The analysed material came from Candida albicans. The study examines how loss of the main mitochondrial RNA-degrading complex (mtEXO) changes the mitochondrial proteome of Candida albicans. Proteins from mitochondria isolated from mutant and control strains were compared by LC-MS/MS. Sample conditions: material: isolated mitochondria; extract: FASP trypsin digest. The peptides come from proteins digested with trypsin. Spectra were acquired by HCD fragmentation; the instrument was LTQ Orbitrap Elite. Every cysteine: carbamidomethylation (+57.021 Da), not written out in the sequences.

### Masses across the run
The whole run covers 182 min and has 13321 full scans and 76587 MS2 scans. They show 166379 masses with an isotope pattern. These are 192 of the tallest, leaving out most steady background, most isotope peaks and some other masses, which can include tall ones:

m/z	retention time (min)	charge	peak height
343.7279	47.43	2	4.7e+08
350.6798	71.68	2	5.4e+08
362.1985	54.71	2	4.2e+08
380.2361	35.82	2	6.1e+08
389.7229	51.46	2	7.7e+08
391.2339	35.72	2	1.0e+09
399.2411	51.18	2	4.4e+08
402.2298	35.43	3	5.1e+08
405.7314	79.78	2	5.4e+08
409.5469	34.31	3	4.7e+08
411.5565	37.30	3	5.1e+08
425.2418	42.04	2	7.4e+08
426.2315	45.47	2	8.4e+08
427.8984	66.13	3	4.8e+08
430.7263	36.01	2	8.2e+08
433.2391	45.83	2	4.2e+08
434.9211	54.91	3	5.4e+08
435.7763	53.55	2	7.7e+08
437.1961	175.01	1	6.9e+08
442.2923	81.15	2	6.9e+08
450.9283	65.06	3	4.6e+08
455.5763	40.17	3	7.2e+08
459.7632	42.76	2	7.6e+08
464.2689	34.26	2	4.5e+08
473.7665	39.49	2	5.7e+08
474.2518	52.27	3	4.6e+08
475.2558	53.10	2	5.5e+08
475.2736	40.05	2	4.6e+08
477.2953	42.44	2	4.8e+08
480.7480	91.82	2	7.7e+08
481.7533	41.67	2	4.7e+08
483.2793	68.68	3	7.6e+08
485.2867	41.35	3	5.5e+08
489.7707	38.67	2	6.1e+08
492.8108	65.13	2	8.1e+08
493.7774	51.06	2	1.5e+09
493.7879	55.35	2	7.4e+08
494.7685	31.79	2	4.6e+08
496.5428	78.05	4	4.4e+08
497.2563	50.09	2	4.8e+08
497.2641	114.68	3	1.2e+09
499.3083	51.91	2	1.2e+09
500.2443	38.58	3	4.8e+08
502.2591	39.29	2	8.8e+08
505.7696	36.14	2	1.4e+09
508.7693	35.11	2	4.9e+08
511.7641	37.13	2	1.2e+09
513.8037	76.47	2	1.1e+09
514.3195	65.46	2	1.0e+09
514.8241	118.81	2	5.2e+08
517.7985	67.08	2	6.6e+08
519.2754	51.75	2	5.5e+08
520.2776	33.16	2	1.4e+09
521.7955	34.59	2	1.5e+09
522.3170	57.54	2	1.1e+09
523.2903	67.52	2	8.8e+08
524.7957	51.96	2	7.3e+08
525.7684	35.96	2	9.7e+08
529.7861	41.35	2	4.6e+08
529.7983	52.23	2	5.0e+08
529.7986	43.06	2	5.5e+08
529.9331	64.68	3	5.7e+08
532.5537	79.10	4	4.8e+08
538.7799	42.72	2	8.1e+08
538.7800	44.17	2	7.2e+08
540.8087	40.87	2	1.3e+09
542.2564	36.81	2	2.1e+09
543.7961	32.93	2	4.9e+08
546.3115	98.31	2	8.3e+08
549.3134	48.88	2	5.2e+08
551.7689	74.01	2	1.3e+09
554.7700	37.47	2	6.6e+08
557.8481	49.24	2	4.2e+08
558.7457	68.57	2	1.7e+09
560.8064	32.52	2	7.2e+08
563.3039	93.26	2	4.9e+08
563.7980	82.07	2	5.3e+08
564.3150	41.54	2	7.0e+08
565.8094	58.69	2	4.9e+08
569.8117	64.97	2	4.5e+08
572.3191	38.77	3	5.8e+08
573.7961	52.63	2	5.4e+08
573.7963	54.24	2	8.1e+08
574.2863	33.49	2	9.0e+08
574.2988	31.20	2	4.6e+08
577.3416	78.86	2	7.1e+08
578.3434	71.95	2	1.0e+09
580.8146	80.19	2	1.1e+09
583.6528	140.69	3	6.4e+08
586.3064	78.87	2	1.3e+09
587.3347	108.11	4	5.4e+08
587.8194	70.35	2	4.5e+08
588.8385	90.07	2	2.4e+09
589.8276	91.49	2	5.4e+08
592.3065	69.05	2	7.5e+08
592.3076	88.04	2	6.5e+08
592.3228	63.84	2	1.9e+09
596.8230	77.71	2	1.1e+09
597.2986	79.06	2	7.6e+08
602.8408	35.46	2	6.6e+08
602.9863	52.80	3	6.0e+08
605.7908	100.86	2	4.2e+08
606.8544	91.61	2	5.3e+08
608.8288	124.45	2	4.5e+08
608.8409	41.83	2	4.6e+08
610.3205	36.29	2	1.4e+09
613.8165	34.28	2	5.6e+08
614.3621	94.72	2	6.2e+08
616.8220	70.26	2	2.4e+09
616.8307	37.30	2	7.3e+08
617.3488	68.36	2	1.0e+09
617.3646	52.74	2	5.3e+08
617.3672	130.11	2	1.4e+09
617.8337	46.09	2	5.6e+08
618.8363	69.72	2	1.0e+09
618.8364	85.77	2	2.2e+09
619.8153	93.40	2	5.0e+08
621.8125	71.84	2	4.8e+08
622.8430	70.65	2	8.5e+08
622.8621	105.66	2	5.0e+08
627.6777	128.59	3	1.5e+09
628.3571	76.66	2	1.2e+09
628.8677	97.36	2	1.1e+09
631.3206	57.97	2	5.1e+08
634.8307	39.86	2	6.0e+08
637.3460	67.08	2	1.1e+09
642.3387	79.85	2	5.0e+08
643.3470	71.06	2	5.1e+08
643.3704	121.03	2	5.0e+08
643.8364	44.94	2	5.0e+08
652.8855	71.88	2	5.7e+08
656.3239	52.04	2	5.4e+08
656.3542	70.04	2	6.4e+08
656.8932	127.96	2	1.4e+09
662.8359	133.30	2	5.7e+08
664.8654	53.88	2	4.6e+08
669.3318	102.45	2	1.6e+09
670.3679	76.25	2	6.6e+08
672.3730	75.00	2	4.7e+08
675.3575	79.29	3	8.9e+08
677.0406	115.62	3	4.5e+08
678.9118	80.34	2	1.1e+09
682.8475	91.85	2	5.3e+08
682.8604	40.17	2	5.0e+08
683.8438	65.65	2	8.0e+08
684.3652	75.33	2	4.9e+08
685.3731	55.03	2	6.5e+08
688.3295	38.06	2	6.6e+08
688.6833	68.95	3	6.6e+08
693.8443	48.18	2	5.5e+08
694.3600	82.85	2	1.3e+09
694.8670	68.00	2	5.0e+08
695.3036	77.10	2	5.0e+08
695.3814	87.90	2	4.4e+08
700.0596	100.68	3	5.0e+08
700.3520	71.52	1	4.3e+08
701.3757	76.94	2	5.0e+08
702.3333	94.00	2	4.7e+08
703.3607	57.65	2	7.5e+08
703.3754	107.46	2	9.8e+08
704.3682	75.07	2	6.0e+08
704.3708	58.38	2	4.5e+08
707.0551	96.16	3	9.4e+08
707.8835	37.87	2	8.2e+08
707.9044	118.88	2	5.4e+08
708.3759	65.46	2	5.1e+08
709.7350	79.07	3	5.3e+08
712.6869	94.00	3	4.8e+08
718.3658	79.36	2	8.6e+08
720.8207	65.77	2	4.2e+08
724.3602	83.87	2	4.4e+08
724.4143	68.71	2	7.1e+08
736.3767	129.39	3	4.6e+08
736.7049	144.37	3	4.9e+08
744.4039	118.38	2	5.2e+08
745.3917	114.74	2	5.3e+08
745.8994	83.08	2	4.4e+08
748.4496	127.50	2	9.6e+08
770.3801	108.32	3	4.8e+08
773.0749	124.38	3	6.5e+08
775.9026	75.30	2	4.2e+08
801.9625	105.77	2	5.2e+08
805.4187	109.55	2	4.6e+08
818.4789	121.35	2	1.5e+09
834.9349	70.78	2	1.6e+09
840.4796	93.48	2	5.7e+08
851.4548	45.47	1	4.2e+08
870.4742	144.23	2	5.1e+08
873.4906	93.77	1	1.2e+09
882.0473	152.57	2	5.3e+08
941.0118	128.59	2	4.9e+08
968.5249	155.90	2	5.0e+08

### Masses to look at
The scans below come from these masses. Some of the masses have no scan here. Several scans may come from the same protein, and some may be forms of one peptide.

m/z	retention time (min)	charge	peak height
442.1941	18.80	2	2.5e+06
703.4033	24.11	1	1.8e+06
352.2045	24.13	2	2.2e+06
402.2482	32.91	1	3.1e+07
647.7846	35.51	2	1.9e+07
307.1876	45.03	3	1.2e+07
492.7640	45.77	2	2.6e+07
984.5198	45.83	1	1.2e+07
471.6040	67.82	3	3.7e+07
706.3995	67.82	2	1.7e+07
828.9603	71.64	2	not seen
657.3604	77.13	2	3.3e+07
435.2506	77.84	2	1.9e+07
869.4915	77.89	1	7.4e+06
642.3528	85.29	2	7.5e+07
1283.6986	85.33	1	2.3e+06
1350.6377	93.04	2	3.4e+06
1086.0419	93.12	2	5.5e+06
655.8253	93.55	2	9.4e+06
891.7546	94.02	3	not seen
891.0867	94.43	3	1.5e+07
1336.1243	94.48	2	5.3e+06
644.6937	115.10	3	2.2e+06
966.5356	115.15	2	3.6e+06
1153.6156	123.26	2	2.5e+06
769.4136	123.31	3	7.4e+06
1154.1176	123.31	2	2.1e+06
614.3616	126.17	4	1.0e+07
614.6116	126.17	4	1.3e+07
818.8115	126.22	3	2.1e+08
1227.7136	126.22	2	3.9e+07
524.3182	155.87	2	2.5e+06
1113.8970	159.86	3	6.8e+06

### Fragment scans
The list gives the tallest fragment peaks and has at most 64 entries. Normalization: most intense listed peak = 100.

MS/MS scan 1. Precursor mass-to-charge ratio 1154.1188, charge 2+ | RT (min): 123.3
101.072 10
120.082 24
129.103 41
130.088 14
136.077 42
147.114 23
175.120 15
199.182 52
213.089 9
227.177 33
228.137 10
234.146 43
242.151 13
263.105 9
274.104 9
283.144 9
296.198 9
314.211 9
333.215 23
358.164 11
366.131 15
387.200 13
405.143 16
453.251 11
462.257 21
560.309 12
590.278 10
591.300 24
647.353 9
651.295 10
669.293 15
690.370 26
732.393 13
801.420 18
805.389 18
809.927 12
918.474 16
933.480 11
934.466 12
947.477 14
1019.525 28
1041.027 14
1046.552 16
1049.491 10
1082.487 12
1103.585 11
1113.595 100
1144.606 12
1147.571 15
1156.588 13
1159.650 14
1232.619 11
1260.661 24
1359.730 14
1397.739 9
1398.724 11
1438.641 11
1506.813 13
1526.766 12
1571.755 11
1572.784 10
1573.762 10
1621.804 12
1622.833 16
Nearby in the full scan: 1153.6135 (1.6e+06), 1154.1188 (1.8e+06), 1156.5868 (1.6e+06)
Fragment matches: {"Q immonium": 101.072, "F immonium": 120.082, "y1-H2O": 129.103, "y1-NH3": 130.088, "y1": 147.114, "a2": 199.182, "b2": 227.177, "y2": 234.146, "int LQ": 242.151, "int DF": 263.105, "int SAD": 274.104, "b3-H2O": 296.198, "b3": 314.211, "y3": 333.215, "int VEE": 358.164, "y4": 462.257, "y5": 591.300, "y6": 690.370, "y7": 805.389, "y8": 918.474, "b9": 947.477, "y9": 1019.525, "b10": 1046.552, "precursor-H2O++": 1144.606, "y10": 1147.571, "b11": 1159.650, "y11": 1260.661, "y12": 1359.730, "y13": 1506.813, "y14": 1621.804}
Best match: LISADGKDFVLQTLDVEEVSK picked at isotope +1
How sure: 0.99
Source protein: Ribosomal protein L9, N-terminal domain family protein (FOB64_001014, A0A8H6C573)

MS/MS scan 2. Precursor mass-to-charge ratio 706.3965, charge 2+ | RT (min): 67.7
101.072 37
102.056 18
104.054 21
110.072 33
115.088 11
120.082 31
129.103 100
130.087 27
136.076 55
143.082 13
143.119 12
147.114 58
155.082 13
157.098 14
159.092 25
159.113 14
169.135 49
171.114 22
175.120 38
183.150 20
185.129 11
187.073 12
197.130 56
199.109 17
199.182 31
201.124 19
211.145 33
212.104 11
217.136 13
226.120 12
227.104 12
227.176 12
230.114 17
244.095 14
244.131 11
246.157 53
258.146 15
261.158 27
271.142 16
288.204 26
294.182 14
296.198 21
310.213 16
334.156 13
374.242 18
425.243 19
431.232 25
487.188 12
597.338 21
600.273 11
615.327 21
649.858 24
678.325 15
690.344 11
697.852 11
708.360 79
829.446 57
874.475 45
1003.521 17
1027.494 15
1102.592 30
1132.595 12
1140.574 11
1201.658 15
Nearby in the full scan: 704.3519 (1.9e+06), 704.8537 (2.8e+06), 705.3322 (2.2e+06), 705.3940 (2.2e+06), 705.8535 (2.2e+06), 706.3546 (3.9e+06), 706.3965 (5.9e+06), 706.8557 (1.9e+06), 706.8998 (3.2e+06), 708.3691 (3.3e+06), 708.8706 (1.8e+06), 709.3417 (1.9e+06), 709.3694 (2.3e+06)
Fragment matches: {"E immonium": 102.056, "M immonium": 104.054, "y1-H2O": 129.103, "y1-NH3": 130.087, "y1": 147.114, "a2": 183.150, "b2": 211.145, "b3": 310.213, "y11++": 649.858, "y7": 874.475, "y8": 1003.521, "y9": 1102.592, "y10": 1201.658}
Best match: IPVVEPEMEIKK
How sure: 0.90
Source protein: Ribosomal protein L9, N-terminal domain family protein (FOB64_001014, A0A8H6C573)

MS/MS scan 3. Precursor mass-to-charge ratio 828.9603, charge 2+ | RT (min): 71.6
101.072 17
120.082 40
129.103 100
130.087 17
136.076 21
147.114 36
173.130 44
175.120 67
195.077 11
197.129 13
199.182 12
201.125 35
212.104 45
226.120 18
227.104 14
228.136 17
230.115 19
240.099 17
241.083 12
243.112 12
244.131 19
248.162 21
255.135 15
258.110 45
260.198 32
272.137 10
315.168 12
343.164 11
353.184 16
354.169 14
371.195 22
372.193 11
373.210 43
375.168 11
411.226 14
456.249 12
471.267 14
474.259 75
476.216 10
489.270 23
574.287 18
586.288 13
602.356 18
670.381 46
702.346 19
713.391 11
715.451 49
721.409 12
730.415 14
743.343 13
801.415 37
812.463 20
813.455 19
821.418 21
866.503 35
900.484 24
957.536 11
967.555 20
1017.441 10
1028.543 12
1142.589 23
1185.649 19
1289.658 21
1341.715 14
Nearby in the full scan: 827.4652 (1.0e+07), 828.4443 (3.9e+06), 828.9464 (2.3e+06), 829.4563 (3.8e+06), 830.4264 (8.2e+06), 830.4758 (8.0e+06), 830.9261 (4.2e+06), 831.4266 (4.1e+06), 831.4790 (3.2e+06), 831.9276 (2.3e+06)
Fragment matches: {"Q immonium": 101.072, "y1-H2O": 129.103, "y1-NH3": 130.087, "y1": 147.114, "y2": 260.198, "y4": 489.270, "b5": 586.288, "y5": 602.356, "y6-NH3": 713.391, "y12++": 721.409, "y6": 730.415, "y7-NH3": 812.463, "y8": 957.536, "y10": 1185.649}
Best match: VDKQDLQVQINDLK picked at isotope +1
How sure: 0.90
Source protein: Ribosomal protein L9, N-terminal domain family protein (FOB64_001014, A0A8H6C573)

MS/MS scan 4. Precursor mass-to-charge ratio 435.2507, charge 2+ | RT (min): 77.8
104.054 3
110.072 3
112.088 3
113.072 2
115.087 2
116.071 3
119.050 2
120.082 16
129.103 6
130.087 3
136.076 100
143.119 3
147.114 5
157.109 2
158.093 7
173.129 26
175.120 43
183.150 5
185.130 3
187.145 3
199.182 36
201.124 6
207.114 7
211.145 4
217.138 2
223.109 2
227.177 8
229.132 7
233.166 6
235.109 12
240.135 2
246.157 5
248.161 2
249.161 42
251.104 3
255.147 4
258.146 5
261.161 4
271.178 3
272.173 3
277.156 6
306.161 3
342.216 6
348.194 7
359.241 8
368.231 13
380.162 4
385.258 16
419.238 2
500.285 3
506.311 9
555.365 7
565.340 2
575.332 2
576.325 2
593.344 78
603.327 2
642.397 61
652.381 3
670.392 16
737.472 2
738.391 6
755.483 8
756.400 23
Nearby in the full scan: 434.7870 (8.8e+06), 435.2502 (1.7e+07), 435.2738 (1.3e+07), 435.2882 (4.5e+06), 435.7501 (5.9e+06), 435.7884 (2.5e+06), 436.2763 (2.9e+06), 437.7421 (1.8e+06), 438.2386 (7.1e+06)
Fragment matches: {"R-NH3 immonium": 112.088, "F immonium": 120.082, "Y immonium": 136.076, "y1-H2O": 157.109, "y1-NH3": 158.093, "y1": 175.120, "int LA": 185.130, "int SF-CO": 207.114, "int YS-CO": 223.109, "y2-NH3": 229.132, "int FL-CO": 233.166, "int SF": 235.109, "y2": 246.157, "a2": 249.161, "int YS": 251.104, "int FL": 261.161, "b2": 277.156, "y3-NH3": 342.216, "int SFL": 348.194, "y3": 359.241, "y4": 506.311, "y5-H2O": 575.332, "y5": 593.344, "y6-H2O": 738.391}
Best match: LYSFLAR
How sure: 0.99
Source protein: Large ribosomal subunit protein eL18 (RPL18, A0A1D8PK43)
Another precursor seems to contribute: LLSGLPIR [z=2] - b2 227.177, y3 385.258, y5 555.365, y6 642.397, y7 755.483

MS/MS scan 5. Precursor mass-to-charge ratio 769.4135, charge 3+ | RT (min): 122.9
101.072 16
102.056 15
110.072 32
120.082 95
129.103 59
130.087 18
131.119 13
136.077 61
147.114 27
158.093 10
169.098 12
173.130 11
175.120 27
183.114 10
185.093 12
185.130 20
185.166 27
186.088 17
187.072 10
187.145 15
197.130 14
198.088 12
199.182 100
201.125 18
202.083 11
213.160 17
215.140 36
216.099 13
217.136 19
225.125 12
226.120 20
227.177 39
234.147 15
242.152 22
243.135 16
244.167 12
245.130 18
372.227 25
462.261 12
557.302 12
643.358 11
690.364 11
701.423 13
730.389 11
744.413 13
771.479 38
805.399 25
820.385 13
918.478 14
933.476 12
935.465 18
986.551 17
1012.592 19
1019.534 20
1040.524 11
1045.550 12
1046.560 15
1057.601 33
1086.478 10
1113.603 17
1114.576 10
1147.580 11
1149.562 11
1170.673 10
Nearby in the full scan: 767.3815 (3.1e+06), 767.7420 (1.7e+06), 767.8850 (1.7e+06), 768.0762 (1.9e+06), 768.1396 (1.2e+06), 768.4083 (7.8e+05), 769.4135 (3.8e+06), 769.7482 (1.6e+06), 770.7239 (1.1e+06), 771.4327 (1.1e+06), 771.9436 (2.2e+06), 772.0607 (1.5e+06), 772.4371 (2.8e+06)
Fragment matches: {"Q immonium": 101.072, "E immonium": 102.056, "F immonium": 120.082, "y1-H2O": 129.103, "y1-NH3": 130.087, "y1": 147.114, "a2": 199.182, "b2": 227.177, "y2": 234.147, "y4": 462.261, "b6": 557.302, "y6": 690.364, "y7": 805.399, "y8": 918.478, "y9": 1019.534, "y19++": 1040.524, "b10": 1046.560, "y10": 1147.580}
Best match: LISADGKDFVLQTLDVEEVSK
How sure: 0.99
Source protein: Ribosomal protein L9, N-terminal domain family protein (FOB64_001014, A0A8H6C573)

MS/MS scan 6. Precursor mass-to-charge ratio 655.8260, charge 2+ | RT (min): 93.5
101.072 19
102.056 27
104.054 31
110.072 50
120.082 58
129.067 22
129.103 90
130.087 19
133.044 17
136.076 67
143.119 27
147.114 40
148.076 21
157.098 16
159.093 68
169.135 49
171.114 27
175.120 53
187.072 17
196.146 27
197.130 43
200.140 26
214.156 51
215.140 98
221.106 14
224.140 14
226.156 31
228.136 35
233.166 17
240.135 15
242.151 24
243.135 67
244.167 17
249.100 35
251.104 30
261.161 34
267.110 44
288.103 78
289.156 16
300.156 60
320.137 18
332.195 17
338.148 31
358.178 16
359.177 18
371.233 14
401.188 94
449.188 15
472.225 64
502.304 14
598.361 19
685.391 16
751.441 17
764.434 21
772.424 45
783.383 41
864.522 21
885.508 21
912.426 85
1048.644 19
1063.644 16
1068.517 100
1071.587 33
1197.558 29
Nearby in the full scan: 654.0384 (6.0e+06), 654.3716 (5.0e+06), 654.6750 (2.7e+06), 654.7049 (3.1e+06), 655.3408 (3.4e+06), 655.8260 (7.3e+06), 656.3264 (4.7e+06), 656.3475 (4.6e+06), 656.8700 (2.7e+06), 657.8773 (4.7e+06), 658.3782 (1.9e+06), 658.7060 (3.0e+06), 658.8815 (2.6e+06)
Fragment matches: {"E immonium": 102.056, "F immonium": 120.082, "y1": 175.120, "a2": 215.140, "b2": 243.135, "b3": 300.156, "y6": 783.383, "y7": 912.426, "y9": 1068.517, "y10": 1197.558}
Best match: IEGVEEANFFR
How sure: 0.99
Source protein: Nascent polypeptide-associated complex subunit beta (EGD1, Q59TU0)

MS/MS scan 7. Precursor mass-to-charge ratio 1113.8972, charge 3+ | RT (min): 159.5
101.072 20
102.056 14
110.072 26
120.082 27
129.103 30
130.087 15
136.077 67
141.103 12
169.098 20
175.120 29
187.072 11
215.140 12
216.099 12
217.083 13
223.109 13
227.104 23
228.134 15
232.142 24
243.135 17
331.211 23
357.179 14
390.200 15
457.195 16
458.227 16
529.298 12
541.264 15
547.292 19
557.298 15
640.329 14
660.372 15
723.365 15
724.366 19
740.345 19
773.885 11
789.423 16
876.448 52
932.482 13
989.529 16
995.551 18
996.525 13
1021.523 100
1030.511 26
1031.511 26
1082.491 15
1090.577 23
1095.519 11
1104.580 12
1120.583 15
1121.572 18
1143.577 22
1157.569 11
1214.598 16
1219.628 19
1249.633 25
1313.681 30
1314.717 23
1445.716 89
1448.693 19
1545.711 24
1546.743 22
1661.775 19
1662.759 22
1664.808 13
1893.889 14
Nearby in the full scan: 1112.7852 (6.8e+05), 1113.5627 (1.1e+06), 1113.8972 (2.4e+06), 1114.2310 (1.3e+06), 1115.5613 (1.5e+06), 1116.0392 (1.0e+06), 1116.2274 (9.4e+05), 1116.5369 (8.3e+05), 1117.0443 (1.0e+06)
Fragment matches: {"E immonium": 102.056, "Y immonium": 136.077, "y1": 175.120, "y2": 232.142, "y3": 331.211, "int TPEE": 457.195, "b5": 529.298, "y5": 547.292, "y6": 660.372, "y13++": 723.365, "y14++": 773.885, "y7": 789.423, "y8": 876.448, "y9": 989.529, "b10": 1030.511, "b10 13C": 1031.511, "y10": 1090.577, "b11": 1143.577, "y11": 1219.628, "b13": 1313.681, "y13": 1445.716, "y14": 1546.743, "y15": 1661.775}
Best match: KLTGESLDGEIAVSYLDTPEETLSEITDVGR picked at isotope +2
How sure: 0.99
Source protein: Ribosomal protein L9, N-terminal domain family protein (FOB64_001014, A0A8H6C573)

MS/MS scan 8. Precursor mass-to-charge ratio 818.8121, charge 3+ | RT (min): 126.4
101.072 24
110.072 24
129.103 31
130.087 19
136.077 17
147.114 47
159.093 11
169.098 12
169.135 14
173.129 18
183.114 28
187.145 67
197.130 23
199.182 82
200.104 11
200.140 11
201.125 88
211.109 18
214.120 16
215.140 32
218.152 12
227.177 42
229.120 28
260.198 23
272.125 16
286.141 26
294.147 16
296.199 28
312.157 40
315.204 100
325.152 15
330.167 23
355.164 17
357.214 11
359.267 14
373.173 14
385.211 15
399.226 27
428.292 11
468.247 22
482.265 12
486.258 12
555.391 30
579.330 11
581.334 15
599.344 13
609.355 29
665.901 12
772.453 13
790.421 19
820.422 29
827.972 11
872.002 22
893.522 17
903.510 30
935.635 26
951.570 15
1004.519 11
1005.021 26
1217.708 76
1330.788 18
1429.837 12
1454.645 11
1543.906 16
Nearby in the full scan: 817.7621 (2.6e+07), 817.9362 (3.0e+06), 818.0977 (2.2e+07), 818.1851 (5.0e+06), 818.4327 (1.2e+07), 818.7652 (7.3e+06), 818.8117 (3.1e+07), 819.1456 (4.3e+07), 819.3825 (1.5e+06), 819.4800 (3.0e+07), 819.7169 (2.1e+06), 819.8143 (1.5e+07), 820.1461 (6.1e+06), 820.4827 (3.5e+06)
Fragment matches: {"Q immonium": 101.072, "H immonium": 110.072, "y1-H2O": 129.103, "y1-NH3": 130.087, "y1": 147.114, "int PA": 169.098, "int TI-CO": 187.145, "int TI-H2O": 197.130, "a2": 199.182, "int AQ": 200.104, "y2-H2O": 200.140, "y2-NH3": 201.125, "int GGV": 214.120, "int TI": 215.140, "y2": 218.152, "b2": 227.177, "int GDV": 272.125, "int LGD": 286.141, "y3": 315.204, "int GDVT": 373.173, "int LGDV": 385.211, "b4": 399.226, "y4": 428.292, "b6-H2O": 581.334, "b6": 599.344, "y11++": 609.355, "y12++": 665.901, "y15++": 772.453, "y16-NH3++": 827.972, "y17++": 872.002, "y8": 893.522, "y11": 1217.708, "y12": 1330.788, "y13": 1429.837, "y15": 1543.906}
Best match: LLGDVTIAQGGVLPNIHQSLLPAK
How sure: 0.98
Source protein: Histone H2A.2 (HTA2, Q59VP2)

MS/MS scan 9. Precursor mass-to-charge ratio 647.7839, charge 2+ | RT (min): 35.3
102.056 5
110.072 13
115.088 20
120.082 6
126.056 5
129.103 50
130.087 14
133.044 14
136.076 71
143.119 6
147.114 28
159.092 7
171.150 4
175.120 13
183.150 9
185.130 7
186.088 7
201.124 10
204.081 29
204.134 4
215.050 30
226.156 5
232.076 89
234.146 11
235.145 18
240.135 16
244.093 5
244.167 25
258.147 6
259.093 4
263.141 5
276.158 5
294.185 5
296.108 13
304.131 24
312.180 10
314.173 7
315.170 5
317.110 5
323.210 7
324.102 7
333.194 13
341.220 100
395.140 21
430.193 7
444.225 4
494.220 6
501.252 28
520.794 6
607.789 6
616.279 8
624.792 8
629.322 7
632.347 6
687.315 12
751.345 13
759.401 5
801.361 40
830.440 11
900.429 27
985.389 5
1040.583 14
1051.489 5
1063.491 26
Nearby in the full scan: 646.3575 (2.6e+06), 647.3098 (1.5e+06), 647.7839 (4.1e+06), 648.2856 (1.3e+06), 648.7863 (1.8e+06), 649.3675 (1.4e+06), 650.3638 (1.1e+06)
Fragment matches: {"y1-H2O": 129.103, "y1-NH3": 130.087, "C(cam) immonium": 133.044, "Y immonium": 136.076, "y1": 147.114, "int NA": 186.088, "a2": 204.081, "y2-H2O": 226.156, "b2": 232.076, "int YV-CO": 235.145, "y2": 244.167, "int YV": 263.141, "int CY-CO": 296.108, "y3-H2O": 323.210, "int CY": 324.102, "y3": 341.220, "b3": 395.140, "y4": 501.252, "y5": 616.279, "y6": 687.315, "y7": 801.361, "y8": 900.429, "y9": 1063.491}
Best match: ACYVNADCPPK
How sure: 0.99
Source protein: Ribosomal protein L9, N-terminal domain family protein (FOB64_001014, A0A8H6C573)

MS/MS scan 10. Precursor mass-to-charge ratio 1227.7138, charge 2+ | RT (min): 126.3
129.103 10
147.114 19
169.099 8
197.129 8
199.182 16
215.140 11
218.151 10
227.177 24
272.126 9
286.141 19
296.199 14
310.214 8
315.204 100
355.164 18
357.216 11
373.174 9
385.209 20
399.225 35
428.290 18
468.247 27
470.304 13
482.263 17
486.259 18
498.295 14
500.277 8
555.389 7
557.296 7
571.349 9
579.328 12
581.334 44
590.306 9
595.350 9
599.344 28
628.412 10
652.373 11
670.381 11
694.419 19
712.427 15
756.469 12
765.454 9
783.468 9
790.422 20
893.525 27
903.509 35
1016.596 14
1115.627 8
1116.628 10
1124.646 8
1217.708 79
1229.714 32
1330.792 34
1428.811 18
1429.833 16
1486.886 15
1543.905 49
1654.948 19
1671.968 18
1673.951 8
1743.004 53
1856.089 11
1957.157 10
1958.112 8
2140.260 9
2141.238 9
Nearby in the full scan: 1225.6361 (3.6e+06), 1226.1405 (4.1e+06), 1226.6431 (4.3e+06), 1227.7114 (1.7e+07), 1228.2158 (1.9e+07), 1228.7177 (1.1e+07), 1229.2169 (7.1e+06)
Same neutral mass as scan 8, in a different charge state and at about the same time. Shared peaks include scan 8's y1, y2, y3, y4, y8, y11, y12 and y15.
Fragment matches: {"y1-H2O": 129.103, "y1": 147.114, "int PA": 169.099, "int TI-H2O": 197.129, "a2": 199.182, "int TI": 215.140, "y2": 218.151, "b2": 227.177, "int GDV": 272.126, "int LGD": 286.141, "int VLP": 310.214, "y3": 315.204, "int GDVT": 373.174, "int LGDV": 385.209, "b4": 399.225, "y4": 428.290, "a5": 470.304, "b5": 498.295, "a6": 571.349, "b6-H2O": 581.334, "int PNIHQ": 590.306, "b6": 599.344, "y6": 628.412, "b7-H2O": 694.419, "b7": 712.427, "y7": 756.469, "b8-H2O": 765.454, "b8": 783.468, "y8": 893.525, "b12": 1124.646, "y11": 1217.708, "y12": 1330.792, "y14": 1486.886, "y15": 1543.905, "y16-NH3": 1654.948, "y16": 1671.968, "y17": 1743.004, "y18": 1856.089}
Best match: LLGDVTIAQGGVLPNIHQSLLPAK
How sure: 0.99
Source protein: Histone H2A.2 (HTA2, Q59VP2)

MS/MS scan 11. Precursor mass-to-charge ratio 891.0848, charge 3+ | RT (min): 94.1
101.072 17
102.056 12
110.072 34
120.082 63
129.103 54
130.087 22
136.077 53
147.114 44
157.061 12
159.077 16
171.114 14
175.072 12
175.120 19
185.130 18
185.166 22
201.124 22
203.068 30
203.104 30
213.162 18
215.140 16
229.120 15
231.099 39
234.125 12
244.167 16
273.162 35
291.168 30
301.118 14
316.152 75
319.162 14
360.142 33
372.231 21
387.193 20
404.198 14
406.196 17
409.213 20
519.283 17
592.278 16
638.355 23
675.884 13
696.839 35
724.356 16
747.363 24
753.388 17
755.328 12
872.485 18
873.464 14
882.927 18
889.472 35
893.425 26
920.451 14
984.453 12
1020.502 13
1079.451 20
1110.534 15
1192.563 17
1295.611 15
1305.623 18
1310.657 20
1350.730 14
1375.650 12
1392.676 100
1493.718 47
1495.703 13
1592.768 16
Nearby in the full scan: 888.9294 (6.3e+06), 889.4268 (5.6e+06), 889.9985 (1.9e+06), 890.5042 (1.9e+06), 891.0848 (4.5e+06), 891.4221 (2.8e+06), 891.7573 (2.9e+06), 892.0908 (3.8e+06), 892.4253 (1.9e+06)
Fragment matches: {"Q immonium": 101.072, "E immonium": 102.056, "F immonium": 120.082, "y1-H2O": 129.103, "y1-NH3": 130.087, "y1": 147.114, "int AS": 159.077, "a2": 175.072, "int IA": 185.130, "int VT": 201.124, "b2": 203.068, "int DI": 229.120, "int GEN": 301.118, "b3": 316.152, "b4": 387.193, "y3": 409.213, "y5": 638.355, "y12++": 696.839, "y13++": 747.363, "y6": 753.388, "y18++": 1020.502, "b11": 1079.451, "y9": 1110.534, "y11": 1295.611, "y12-NH3": 1375.650, "y12": 1392.676, "y13": 1493.718, "y14": 1592.768}
Best match: SDIASSAGENFVTPGQELDDTKFDK
How sure: 0.99
Source protein: Ribosomal protein L9, N-terminal domain family protein (FOB64_001014, A0A8H6C573)

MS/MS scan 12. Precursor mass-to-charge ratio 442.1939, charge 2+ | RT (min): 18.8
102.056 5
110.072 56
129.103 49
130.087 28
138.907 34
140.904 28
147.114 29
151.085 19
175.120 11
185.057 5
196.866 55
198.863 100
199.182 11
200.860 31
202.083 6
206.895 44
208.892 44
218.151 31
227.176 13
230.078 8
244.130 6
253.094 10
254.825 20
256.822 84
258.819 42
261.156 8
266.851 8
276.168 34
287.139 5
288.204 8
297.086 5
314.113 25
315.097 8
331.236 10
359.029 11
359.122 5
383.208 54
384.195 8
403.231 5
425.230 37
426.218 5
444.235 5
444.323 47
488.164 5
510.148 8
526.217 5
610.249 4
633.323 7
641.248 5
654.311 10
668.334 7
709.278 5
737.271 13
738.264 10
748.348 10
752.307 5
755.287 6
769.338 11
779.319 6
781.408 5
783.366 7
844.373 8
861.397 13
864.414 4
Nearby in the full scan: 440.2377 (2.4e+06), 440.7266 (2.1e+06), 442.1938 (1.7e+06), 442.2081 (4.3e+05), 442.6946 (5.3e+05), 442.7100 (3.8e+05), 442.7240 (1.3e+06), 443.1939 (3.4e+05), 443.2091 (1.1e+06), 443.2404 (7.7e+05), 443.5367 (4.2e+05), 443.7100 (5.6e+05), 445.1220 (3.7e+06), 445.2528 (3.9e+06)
Fragment matches: {"E immonium": 102.056, "y1-H2O": 129.103, "y1-NH3": 130.087, "y1": 147.114, "a2": 202.083, "b2": 230.078, "y2-NH3": 244.130, "y2": 261.156, "b3": 359.122, "b4": 510.148, "y5": 654.311, "a6": 709.278, "b6": 737.271, "y6-NH3": 752.307, "y6": 769.338}
Best match: NDEELNK with a sodium ion in place of a proton (+21.982 Da) (unlocalised)
How sure: 0.40
Source protein: Histone H2A.2 (HTA2, Q59VP2) (or a close relative), if the peptide is right

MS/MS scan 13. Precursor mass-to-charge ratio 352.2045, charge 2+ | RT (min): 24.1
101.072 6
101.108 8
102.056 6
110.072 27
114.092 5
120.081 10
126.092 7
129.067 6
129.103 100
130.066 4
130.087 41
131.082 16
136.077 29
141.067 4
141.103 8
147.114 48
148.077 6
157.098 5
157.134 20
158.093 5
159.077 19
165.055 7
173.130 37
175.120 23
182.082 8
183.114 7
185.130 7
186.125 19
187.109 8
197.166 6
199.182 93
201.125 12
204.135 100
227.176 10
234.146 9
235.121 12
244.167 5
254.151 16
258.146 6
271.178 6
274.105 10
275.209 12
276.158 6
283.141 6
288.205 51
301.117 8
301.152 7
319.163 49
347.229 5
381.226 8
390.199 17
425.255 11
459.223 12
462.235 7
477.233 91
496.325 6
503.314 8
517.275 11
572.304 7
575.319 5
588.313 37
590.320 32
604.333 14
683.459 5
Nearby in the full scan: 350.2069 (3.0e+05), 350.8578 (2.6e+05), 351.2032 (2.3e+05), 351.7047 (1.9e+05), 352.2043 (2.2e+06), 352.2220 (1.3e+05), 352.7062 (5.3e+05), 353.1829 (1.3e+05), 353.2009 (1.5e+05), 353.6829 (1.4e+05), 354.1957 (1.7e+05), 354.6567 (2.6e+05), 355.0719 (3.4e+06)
Fragment matches: {"K immonium": 101.108, "y1-H2O": 129.103, "y1-NH3": 130.087, "int SA-CO": 131.082, "int SA-H2O": 141.067, "y1": 147.114, "int SA": 159.077, "int IS-CO": 173.130, "int IS-H2O": 183.114, "y2-H2O": 186.125, "y2-NH3": 187.109, "a2": 199.182, "int IS": 201.125, "y2": 204.135, "b2": 227.176, "int SAD": 274.105, "y3-H2O": 301.152, "y3": 319.163, "y4": 390.199, "y5-H2O": 459.223, "y5": 477.233, "y6-H2O": 572.304, "y6": 590.320}
Best match: LISADGK
How sure: 0.99
Source protein: Ribosomal protein L9, N-terminal domain family protein (FOB64_001014, A0A8H6C573)

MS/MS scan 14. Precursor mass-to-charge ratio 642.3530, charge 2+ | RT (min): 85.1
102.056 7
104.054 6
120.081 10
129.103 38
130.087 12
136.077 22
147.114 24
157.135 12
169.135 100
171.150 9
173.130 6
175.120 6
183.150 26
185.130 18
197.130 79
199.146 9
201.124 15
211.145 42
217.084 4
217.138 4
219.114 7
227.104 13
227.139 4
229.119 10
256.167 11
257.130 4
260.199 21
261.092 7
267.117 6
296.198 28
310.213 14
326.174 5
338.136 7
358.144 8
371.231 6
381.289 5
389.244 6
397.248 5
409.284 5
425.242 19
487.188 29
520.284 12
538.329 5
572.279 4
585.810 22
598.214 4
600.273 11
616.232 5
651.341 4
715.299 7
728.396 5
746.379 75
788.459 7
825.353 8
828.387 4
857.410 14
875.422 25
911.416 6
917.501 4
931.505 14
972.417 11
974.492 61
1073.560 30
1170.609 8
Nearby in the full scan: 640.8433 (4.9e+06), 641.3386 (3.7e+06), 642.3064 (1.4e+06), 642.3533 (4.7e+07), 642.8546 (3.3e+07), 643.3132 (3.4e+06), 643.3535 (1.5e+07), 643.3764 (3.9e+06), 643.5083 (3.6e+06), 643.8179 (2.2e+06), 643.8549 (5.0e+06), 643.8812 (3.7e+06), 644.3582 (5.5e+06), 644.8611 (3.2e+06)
Compared with scan 2, this peptide measures about 128.09 Da lighter. Shared peaks include scan 2's b2, b3 and y1. Shifted by that mass, divided by the ion's charge: scan 2's y7 to 746.379 (y6 here), y8 to 875.422 (y7 here), y9 to 974.492 (y8 here), y10 to 1073.560 (y9 here), y11++ to 585.810 (y10++ here).
Fragment matches: {"E immonium": 102.056, "M immonium": 104.054, "y1-H2O": 129.103, "y1-NH3": 130.087, "y1": 147.114, "int PV-CO": 169.135, "int VV-CO": 171.150, "a2": 183.150, "int PV": 197.130, "int VV": 199.146, "int VE-CO": 201.124, "b2": 211.145, "int EP": 227.104, "int VE": 229.119, "y2": 260.199, "int EM": 261.092, "int PVV": 296.198, "b3": 310.213, "int VEP": 326.174, "int PEM": 358.144, "y3-H2O": 371.231, "a4": 381.289, "y3": 389.244, "b4": 409.284, "int PVVE": 425.242, "int EPEM": 487.188, "y4": 520.284, "b5": 538.329, "y10++": 585.810, "int PEMEI": 600.273, "int PVVEPE": 651.341, "y6": 746.379, "y7-H2O": 857.410, "y7": 875.422, "y8": 974.492, "y9": 1073.560, "y10": 1170.609}
Best match: IPVVEPEMEIK
How sure: 0.99
Source protein: Ribosomal protein L9, N-terminal domain family protein (FOB64_001014, A0A8H6C573)

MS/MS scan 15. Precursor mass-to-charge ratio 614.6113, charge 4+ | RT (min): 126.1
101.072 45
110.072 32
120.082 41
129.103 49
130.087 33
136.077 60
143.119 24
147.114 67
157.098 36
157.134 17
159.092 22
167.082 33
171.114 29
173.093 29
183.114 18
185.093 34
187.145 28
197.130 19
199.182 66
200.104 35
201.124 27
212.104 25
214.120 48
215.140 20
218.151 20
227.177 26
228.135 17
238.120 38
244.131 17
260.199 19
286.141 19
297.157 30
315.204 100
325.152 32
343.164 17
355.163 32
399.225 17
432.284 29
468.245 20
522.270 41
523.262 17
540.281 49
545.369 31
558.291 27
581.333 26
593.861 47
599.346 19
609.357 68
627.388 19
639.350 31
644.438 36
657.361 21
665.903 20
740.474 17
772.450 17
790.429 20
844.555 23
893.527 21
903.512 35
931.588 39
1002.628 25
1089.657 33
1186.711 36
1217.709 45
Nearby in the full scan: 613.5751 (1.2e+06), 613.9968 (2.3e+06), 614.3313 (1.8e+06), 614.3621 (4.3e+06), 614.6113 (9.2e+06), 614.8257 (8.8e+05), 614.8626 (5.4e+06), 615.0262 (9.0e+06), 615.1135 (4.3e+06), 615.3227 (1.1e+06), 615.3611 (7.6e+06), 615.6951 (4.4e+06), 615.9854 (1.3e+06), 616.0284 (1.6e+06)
Fragment matches: {"Q immonium": 101.072, "H immonium": 110.072, "y1-H2O": 129.103, "y1-NH3": 130.087, "y1": 147.114, "a2": 199.182, "y2-NH3": 201.124, "int GGV": 214.120, "y2": 218.151, "b2": 227.177, "int LGD": 286.141, "y3": 315.204, "b4": 399.225, "b6-H2O": 581.333, "b6": 599.346, "y11++": 609.357, "y12++": 665.903, "y15++": 772.450, "y8": 893.527, "y11": 1217.709}
Best match: LLGDVTIAQGGVLPNIHQSLLPAK picked at isotope +1
How sure: 0.90
Source protein: Histone H2A.2 (HTA2, Q59VP2)

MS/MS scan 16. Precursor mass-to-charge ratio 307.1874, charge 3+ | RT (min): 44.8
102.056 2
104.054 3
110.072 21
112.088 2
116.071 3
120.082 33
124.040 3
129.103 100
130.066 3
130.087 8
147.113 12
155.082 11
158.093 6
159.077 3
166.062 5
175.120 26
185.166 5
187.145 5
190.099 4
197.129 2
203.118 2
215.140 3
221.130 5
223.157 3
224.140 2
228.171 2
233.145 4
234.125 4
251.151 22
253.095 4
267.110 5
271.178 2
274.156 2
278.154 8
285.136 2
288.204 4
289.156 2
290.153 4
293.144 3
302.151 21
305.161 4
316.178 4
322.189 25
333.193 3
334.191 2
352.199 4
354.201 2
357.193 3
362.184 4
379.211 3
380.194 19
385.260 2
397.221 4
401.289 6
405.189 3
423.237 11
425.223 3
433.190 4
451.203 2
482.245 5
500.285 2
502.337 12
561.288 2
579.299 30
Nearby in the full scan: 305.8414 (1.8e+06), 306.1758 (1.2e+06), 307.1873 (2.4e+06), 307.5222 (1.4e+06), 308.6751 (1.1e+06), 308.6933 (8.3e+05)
Fragment matches: {"M immonium": 104.054, "F immonium": 120.082, "y1-H2O": 129.103, "y1-NH3": 130.087, "y1": 147.113, "a2": 185.166, "y2": 278.154, "y5++": 290.153, "int PGF": 302.151, "y6++": 354.201, "y3": 425.223, "int PGFM": 433.190, "y4": 482.245, "y5": 579.299}
Best match: LVKPGFMK
How sure: 0.99
Source protein: Ribosomal protein L9, N-terminal domain family protein (FOB64_001014, A0A8H6C573)

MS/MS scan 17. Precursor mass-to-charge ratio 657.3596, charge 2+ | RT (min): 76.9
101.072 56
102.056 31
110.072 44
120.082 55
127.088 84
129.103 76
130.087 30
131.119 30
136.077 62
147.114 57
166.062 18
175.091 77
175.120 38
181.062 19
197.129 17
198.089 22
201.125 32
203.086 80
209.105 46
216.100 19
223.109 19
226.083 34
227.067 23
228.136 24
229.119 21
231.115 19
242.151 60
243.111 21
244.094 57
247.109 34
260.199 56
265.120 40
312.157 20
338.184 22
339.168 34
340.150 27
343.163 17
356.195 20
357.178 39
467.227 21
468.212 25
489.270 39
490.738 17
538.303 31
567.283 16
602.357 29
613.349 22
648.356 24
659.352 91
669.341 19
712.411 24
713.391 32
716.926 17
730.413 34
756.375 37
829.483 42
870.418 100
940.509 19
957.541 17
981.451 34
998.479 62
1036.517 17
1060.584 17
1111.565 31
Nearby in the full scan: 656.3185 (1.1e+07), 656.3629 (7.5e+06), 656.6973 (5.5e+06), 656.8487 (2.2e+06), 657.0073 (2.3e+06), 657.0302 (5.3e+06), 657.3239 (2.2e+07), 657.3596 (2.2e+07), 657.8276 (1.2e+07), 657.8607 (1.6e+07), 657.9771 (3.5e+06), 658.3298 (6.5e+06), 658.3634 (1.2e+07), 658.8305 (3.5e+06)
Fragment matches: {"a1": 101.072, "y1-H2O": 129.103, "y1-NH3": 130.087, "y1": 147.114, "a2": 216.100, "b2-H2O": 226.083, "b2-NH3": 227.067, "b2": 244.094, "y2": 260.199, "b3-H2O": 339.168, "b3-NH3": 340.150, "int IND": 343.163, "int QVQ": 356.195, "b3": 357.178, "b4-H2O": 467.227, "b4-NH3": 468.212, "y4": 489.270, "b5-NH3": 567.283, "y5": 602.357, "precursor-H2O++": 648.356, "y6-NH3": 713.391, "y6": 730.413, "y7": 829.483, "y8-NH3": 940.509, "y8": 957.541, "b9-H2O": 1036.517}
Best match: QDLQVQINDLK
How sure: 0.99
Source protein: Ribosomal protein L9, N-terminal domain family protein (FOB64_001014, A0A8H6C573)
Another precursor seems to contribute: AMLQNSMSLYR [z=2] - y1 175.120, b2 203.086, y2 338.184, y4 538.303, y5 669.341, y6 756.375, y7 870.418, y8 998.479, y9 1111.565

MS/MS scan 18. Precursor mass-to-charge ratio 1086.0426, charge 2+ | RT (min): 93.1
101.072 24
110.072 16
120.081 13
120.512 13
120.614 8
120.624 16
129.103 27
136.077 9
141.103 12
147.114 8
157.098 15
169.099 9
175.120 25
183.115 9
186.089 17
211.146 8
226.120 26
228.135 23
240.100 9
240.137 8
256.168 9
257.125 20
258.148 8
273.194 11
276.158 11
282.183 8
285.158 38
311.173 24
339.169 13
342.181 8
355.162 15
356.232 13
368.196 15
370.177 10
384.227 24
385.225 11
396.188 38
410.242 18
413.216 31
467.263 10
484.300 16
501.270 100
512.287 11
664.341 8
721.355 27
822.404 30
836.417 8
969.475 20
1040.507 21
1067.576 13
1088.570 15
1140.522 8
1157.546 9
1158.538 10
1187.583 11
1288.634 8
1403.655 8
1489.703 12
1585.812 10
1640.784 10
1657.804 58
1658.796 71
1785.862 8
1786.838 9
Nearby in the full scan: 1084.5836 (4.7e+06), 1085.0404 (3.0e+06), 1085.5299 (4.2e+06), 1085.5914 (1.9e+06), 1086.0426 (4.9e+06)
Fragment matches: {"Q immonium": 101.072, "F immonium": 120.081, "a2": 129.103, "Y immonium": 136.077, "y1": 147.114, "b2": 157.098, "int GAP": 226.120, "int APA": 240.137, "b3": 256.168, "int QGA": 257.125, "y2-H2O": 258.148, "y2": 276.158, "int GVQ": 285.158, "int GVQG": 342.181, "int PQE": 355.162, "a4": 356.232, "int PASN": 370.177, "b4": 384.227, "y4": 501.270, "b6": 512.287, "y5": 664.341, "y6": 721.355, "y7": 822.404, "y8": 969.475, "y9": 1040.507, "y10": 1187.583, "y11": 1288.634, "y13": 1489.703, "y15-NH3": 1640.784, "y15": 1657.804, "y15 13C": 1658.796, "y17": 1785.862}
Best match: VGVQGAPASNTFAFTGYPQEK picked at isotope +2
How sure: 0.98
Source protein: Nascent polypeptide-associated complex subunit beta (EGD1, Q59TU0)

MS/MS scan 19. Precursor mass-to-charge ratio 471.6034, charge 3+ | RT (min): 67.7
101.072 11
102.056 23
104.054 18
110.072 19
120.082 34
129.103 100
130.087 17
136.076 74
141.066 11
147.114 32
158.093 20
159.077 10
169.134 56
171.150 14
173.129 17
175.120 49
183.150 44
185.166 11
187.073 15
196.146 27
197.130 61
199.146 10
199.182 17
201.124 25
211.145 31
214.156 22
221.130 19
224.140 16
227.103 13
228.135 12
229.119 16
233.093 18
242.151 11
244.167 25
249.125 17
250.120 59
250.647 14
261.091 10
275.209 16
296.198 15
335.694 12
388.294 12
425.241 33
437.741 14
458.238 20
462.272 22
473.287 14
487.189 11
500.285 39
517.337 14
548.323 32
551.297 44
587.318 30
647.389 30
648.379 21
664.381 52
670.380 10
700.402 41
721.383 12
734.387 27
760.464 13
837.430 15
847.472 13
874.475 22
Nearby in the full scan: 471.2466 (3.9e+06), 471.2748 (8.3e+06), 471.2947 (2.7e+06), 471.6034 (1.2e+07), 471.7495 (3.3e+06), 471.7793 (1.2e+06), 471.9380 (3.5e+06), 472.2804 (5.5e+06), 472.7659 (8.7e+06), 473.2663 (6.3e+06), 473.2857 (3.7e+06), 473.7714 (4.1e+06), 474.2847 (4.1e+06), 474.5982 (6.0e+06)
Fragment matches: {"E immonium": 102.056, "M immonium": 104.054, "y1-H2O": 129.103, "y1-NH3": 130.087, "y1": 147.114, "a2": 183.150, "b2": 211.145, "y2": 275.209, "y3": 388.294, "y7++": 437.741, "y4": 517.337, "y5": 648.379, "y7": 874.475}
Best match: IPVVEPEMEIKK picked at isotope +1
How sure: 0.98
Source protein: Ribosomal protein L9, N-terminal domain family protein (FOB64_001014, A0A8H6C573)

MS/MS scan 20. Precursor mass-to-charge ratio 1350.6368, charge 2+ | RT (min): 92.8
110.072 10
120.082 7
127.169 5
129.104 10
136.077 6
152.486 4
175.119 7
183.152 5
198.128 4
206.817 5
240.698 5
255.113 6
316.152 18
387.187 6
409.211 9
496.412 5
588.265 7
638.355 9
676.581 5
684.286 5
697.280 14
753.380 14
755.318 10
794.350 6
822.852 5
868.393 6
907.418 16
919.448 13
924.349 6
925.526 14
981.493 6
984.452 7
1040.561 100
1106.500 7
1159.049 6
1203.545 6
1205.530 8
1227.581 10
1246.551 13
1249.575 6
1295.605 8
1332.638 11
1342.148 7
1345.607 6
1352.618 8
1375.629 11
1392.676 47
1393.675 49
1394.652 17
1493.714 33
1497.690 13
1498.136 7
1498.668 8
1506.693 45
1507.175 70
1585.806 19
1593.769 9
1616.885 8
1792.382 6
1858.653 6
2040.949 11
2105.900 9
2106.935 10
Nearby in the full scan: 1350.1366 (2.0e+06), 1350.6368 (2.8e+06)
Fragment matches: {"F immonium": 120.082, "y1-H2O": 129.104, "b3": 316.152, "b4": 387.187, "y3": 409.211, "b6": 588.265, "y5": 638.355, "y6": 753.380, "y7": 868.393, "y8": 981.493, "b12": 1205.530, "y11": 1295.605, "y12-NH3": 1375.629, "y12": 1392.676, "y12 13C": 1393.675, "y13": 1493.714}
Best match: SDIANSAGENFVTPGQELDDTKFDK picked at isotope +2
How sure: 0.85
Source protein: a variant or close relative of Ribosomal protein L9, N-terminal domain family protein (FOB64_001014, A0A8H6C573)

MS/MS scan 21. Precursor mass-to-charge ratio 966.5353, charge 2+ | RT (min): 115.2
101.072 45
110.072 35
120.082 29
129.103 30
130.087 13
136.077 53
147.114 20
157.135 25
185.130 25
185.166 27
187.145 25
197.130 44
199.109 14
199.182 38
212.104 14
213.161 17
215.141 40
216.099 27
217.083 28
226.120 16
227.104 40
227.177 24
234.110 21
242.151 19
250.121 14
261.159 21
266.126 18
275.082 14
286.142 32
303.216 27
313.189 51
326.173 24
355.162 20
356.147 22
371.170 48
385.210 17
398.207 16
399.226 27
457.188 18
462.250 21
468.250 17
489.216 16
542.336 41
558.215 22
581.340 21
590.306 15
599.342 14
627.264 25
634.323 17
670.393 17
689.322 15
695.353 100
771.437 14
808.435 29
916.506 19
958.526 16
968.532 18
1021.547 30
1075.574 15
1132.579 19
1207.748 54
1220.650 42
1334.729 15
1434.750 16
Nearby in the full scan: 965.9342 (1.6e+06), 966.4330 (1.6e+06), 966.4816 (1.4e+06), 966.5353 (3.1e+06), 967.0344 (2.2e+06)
Relative to scan 10, this peptide measures about 522.36 Da lighter. Recurring here: that scan's b2, b4 and b6. Moved by the same mass: scan 10's y7 to 234.110 (y2 here), y8 to 371.170 (y3 here), y11 to 695.353 (y6 here), y12 to 808.435 (y7 here), y15 to 1021.547 (y10 here).
Fragment matches: {"Q immonium": 101.072, "H immonium": 110.072, "a2": 199.182, "y2-H2O": 216.099, "y2-NH3": 217.083, "b2": 227.177, "y2": 234.110, "int LGD": 286.142, "int IAQ": 313.189, "y3": 371.170, "int LGDV": 385.210, "b4": 399.226, "int PNIH": 462.250, "b6-H2O": 581.340, "int PNIHQ": 590.306, "b6": 599.342, "y6": 695.353, "y7": 808.435, "b10": 968.532, "y10": 1021.547, "y11-NH3": 1132.579, "y12": 1220.650}
Best match: LLGDVTIAQGGVLPNIHQS
How sure: 0.99
Source protein: Histone H2A.2 (HTA2, Q59VP2)

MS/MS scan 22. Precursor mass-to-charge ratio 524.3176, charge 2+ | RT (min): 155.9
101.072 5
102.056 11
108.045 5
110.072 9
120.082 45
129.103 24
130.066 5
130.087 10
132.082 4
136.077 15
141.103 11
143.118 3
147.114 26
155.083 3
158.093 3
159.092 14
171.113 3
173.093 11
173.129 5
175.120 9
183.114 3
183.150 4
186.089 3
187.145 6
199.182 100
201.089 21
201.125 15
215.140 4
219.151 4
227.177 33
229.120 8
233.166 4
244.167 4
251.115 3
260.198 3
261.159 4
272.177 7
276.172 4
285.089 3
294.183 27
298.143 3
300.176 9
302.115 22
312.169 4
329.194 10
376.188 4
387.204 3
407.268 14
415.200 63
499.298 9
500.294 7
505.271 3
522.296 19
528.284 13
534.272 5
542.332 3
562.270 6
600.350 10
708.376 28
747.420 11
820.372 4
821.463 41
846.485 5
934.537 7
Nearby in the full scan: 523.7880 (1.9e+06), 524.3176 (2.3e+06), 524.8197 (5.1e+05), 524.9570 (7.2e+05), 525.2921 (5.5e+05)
Fragment matches: {"F immonium": 120.082, "y1-H2O": 129.103, "y1-NH3": 130.087, "y1": 147.114, "W immonium": 159.092, "a2": 199.182, "int DL-CO": 201.125, "b2": 227.177, "int DL": 229.120, "int LF-CO": 233.166, "int LF": 261.159, "y2-H2O": 276.172, "y2": 294.183, "int WD": 302.115, "int DLF": 376.188, "y3": 407.268, "int IWD": 415.200, "y4-NH3": 505.271, "y4": 522.296, "int IIWD": 528.284, "int WDLF": 562.270, "y5": 708.376, "y6": 821.463, "y7": 934.537}
Best match: IIIWDLFK
How sure: 0.99
Source protein: Histone acetyltransferase type B subunit 2 (HAT2, Q59RH5)

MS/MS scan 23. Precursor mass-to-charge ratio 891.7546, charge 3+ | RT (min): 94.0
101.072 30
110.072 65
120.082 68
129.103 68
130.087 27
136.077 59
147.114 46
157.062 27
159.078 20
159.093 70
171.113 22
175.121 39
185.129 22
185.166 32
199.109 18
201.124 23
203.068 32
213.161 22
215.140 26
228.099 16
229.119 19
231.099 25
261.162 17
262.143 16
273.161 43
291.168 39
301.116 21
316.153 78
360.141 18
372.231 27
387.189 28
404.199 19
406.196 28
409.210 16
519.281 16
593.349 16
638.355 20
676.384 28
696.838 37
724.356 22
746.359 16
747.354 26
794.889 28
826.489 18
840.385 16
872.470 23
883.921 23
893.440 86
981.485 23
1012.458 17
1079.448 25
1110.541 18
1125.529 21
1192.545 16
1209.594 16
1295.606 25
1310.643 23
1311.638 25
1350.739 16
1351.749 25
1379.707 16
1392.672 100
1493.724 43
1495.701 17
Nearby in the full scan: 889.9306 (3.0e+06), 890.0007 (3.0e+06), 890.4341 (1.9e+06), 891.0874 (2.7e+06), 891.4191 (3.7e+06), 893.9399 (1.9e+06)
Fragment matches: {"Q immonium": 101.072, "F immonium": 120.082, "y1-H2O": 129.103, "y1-NH3": 130.087, "y1": 147.114, "b2": 203.068, "y2": 262.143, "int GEN": 301.116, "b3": 316.153, "b4": 387.189, "y3": 409.210, "y5": 638.355, "y12++": 696.838, "y13++": 747.354, "y8": 981.485, "y9": 1110.541, "y11": 1295.606, "y12": 1392.672, "y13": 1493.724}
Best match: SDIASSAGENFVTPGQELDDTKFDK picked at isotope +2
How sure: 0.85
Close rivals: SDIASSAGEN(+0.98)FVTPGQELDDTKFDK picked at isotope +1 (confidence 0.15)
Deamidation and a 13C precursor both add about 1 Da.
Source protein: Ribosomal protein L9, N-terminal domain family protein (FOB64_001014, A0A8H6C573)

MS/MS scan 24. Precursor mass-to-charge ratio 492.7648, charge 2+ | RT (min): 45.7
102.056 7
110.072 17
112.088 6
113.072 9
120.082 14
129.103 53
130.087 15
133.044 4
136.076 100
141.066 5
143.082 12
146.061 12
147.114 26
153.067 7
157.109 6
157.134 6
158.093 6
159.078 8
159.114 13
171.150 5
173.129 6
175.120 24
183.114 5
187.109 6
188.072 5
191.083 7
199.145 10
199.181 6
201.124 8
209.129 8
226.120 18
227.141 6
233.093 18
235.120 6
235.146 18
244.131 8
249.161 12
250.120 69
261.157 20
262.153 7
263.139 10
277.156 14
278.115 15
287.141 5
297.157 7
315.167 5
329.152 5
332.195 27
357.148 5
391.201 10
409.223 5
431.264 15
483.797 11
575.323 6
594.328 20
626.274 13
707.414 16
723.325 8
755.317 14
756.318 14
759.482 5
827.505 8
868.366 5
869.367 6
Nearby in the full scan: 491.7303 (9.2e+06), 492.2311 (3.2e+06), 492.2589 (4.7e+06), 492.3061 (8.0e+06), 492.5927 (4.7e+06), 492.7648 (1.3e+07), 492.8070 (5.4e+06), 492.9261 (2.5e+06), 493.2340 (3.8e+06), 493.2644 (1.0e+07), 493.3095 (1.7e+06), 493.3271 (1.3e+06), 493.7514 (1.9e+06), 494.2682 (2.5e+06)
Fragment matches: {"y1-H2O": 129.103, "y1-NH3": 130.087, "Y immonium": 136.076, "y1": 147.114, "int YV-CO": 235.146, "y2-NH3": 244.131, "int YL-CO": 249.161, "a2": 250.120, "y2": 261.157, "int YV": 263.139, "int YL": 277.156, "b2": 278.115, "y3-NH3": 315.167, "y3": 332.195, "b3": 391.201, "y4": 431.264, "y5": 594.328, "y6": 707.414}
Best match: NYLYVANK
How sure: 0.99
Source protein: Ribosomal protein L9, N-terminal domain family protein (FOB64_001014, A0A8H6C573)

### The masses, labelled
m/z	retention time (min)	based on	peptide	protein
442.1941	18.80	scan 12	NDEELNK with a sodium ion in place of a proton (+21.982 Da) (unlocalised) (only a guess)	HTA2 (or a close relative), if the peptide is right
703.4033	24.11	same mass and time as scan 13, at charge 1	LISADGK	Ribosomal protein L9, N-terminal domain family protein (A0A8H6C573)
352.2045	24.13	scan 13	LISADGK	Ribosomal protein L9, N-terminal domain family protein (A0A8H6C573)
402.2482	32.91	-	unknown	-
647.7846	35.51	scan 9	ACYVNADCPPK	Ribosomal protein L9, N-terminal domain family protein (A0A8H6C573)
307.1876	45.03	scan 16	LVKPGFMK	Ribosomal protein L9, N-terminal domain family protein (A0A8H6C573)
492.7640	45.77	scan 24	NYLYVANK	Ribosomal protein L9, N-terminal domain family protein (A0A8H6C573)
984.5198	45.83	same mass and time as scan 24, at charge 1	NYLYVANK	Ribosomal protein L9, N-terminal domain family protein (A0A8H6C573)
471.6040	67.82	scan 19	IPVVEPEMEIKK picked at isotope +1	Ribosomal protein L9, N-terminal domain family protein (A0A8H6C573)
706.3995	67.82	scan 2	IPVVEPEMEIKK	Ribosomal protein L9, N-terminal domain family protein (A0A8H6C573)
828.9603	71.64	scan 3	VDKQDLQVQINDLK picked at isotope +1	Ribosomal protein L9, N-terminal domain family protein (A0A8H6C573)
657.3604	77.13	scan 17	QDLQVQINDLK	Ribosomal protein L9, N-terminal domain family protein (A0A8H6C573)
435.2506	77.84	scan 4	LYSFLAR	RPL18
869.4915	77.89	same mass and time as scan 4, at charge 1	LYSFLAR	RPL18
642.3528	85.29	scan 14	IPVVEPEMEIK	Ribosomal protein L9, N-terminal domain family protein (A0A8H6C573)
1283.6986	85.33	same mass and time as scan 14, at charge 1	IPVVEPEMEIK	Ribosomal protein L9, N-terminal domain family protein (A0A8H6C573)
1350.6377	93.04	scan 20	SDIANSAGENFVTPGQELDDTKFDK picked at isotope +2	a variant or close relative of Ribosomal protein L9, N-terminal domain family protein (A0A8H6C573)
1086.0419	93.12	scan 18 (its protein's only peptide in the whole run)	VGVQGAPASNTFAFTGYPQEK picked at isotope +2	EGD1 (rests on one peptide)
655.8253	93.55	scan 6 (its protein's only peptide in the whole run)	IEGVEEANFFR	EGD1 (rests on one peptide)
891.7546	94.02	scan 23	SDIASSAGENFVTPGQELDDTKFDK picked at isotope +2	Ribosomal protein L9, N-terminal domain family protein (A0A8H6C573)
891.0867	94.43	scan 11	SDIASSAGENFVTPGQELDDTKFDK	Ribosomal protein L9, N-terminal domain family protein (A0A8H6C573)
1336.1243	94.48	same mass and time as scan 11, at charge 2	SDIASSAGENFVTPGQELDDTKFDK	Ribosomal protein L9, N-terminal domain family protein (A0A8H6C573)
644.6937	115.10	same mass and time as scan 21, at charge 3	LLGDVTIAQGGVLPNIHQS	HTA2
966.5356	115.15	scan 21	LLGDVTIAQGGVLPNIHQS	HTA2
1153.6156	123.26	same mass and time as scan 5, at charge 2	LISADGKDFVLQTLDVEEVSK	Ribosomal protein L9, N-terminal domain family protein (A0A8H6C573)
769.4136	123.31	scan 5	LISADGKDFVLQTLDVEEVSK	Ribosomal protein L9, N-terminal domain family protein (A0A8H6C573)
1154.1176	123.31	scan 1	LISADGKDFVLQTLDVEEVSK picked at isotope +1	Ribosomal protein L9, N-terminal domain family protein (A0A8H6C573)
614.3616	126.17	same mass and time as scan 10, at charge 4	LLGDVTIAQGGVLPNIHQSLLPAK	HTA2
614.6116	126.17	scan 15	LLGDVTIAQGGVLPNIHQSLLPAK picked at isotope +1	HTA2
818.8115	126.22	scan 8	LLGDVTIAQGGVLPNIHQSLLPAK	HTA2
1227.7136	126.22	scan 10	LLGDVTIAQGGVLPNIHQSLLPAK	HTA2
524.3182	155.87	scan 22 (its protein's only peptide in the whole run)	IIIWDLFK	HAT2 (rests on one peptide)
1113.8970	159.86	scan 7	KLTGESLDGEIAVSYLDTPEETLSEITDVGR picked at isotope +2	Ribosomal protein L9, N-terminal domain family protein (A0A8H6C573)

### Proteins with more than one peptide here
- Scans 1, 2, 3, 5, 7, 9, 11, 13, 14, 16, 17, 19, 20, 23 and 24: 12 peptides of Ribosomal protein L9, N-terminal domain family protein (FOB64_001014, A0A8H6C573) or of its close relatives.
- Scans 6 and 18: 2 peptides of Nascent polypeptide-associated complex subunit beta (EGD1, Q59TU0). These scans cover residues 51-61 and 72-92 of its 157 residues.
- Scans 8, 10, 15 and 21: 2 peptides of Histone H2A.2 (HTA2, Q59VP2). These scans cover residues 97-120 of its 131 residues. Scan 12 may belong here too.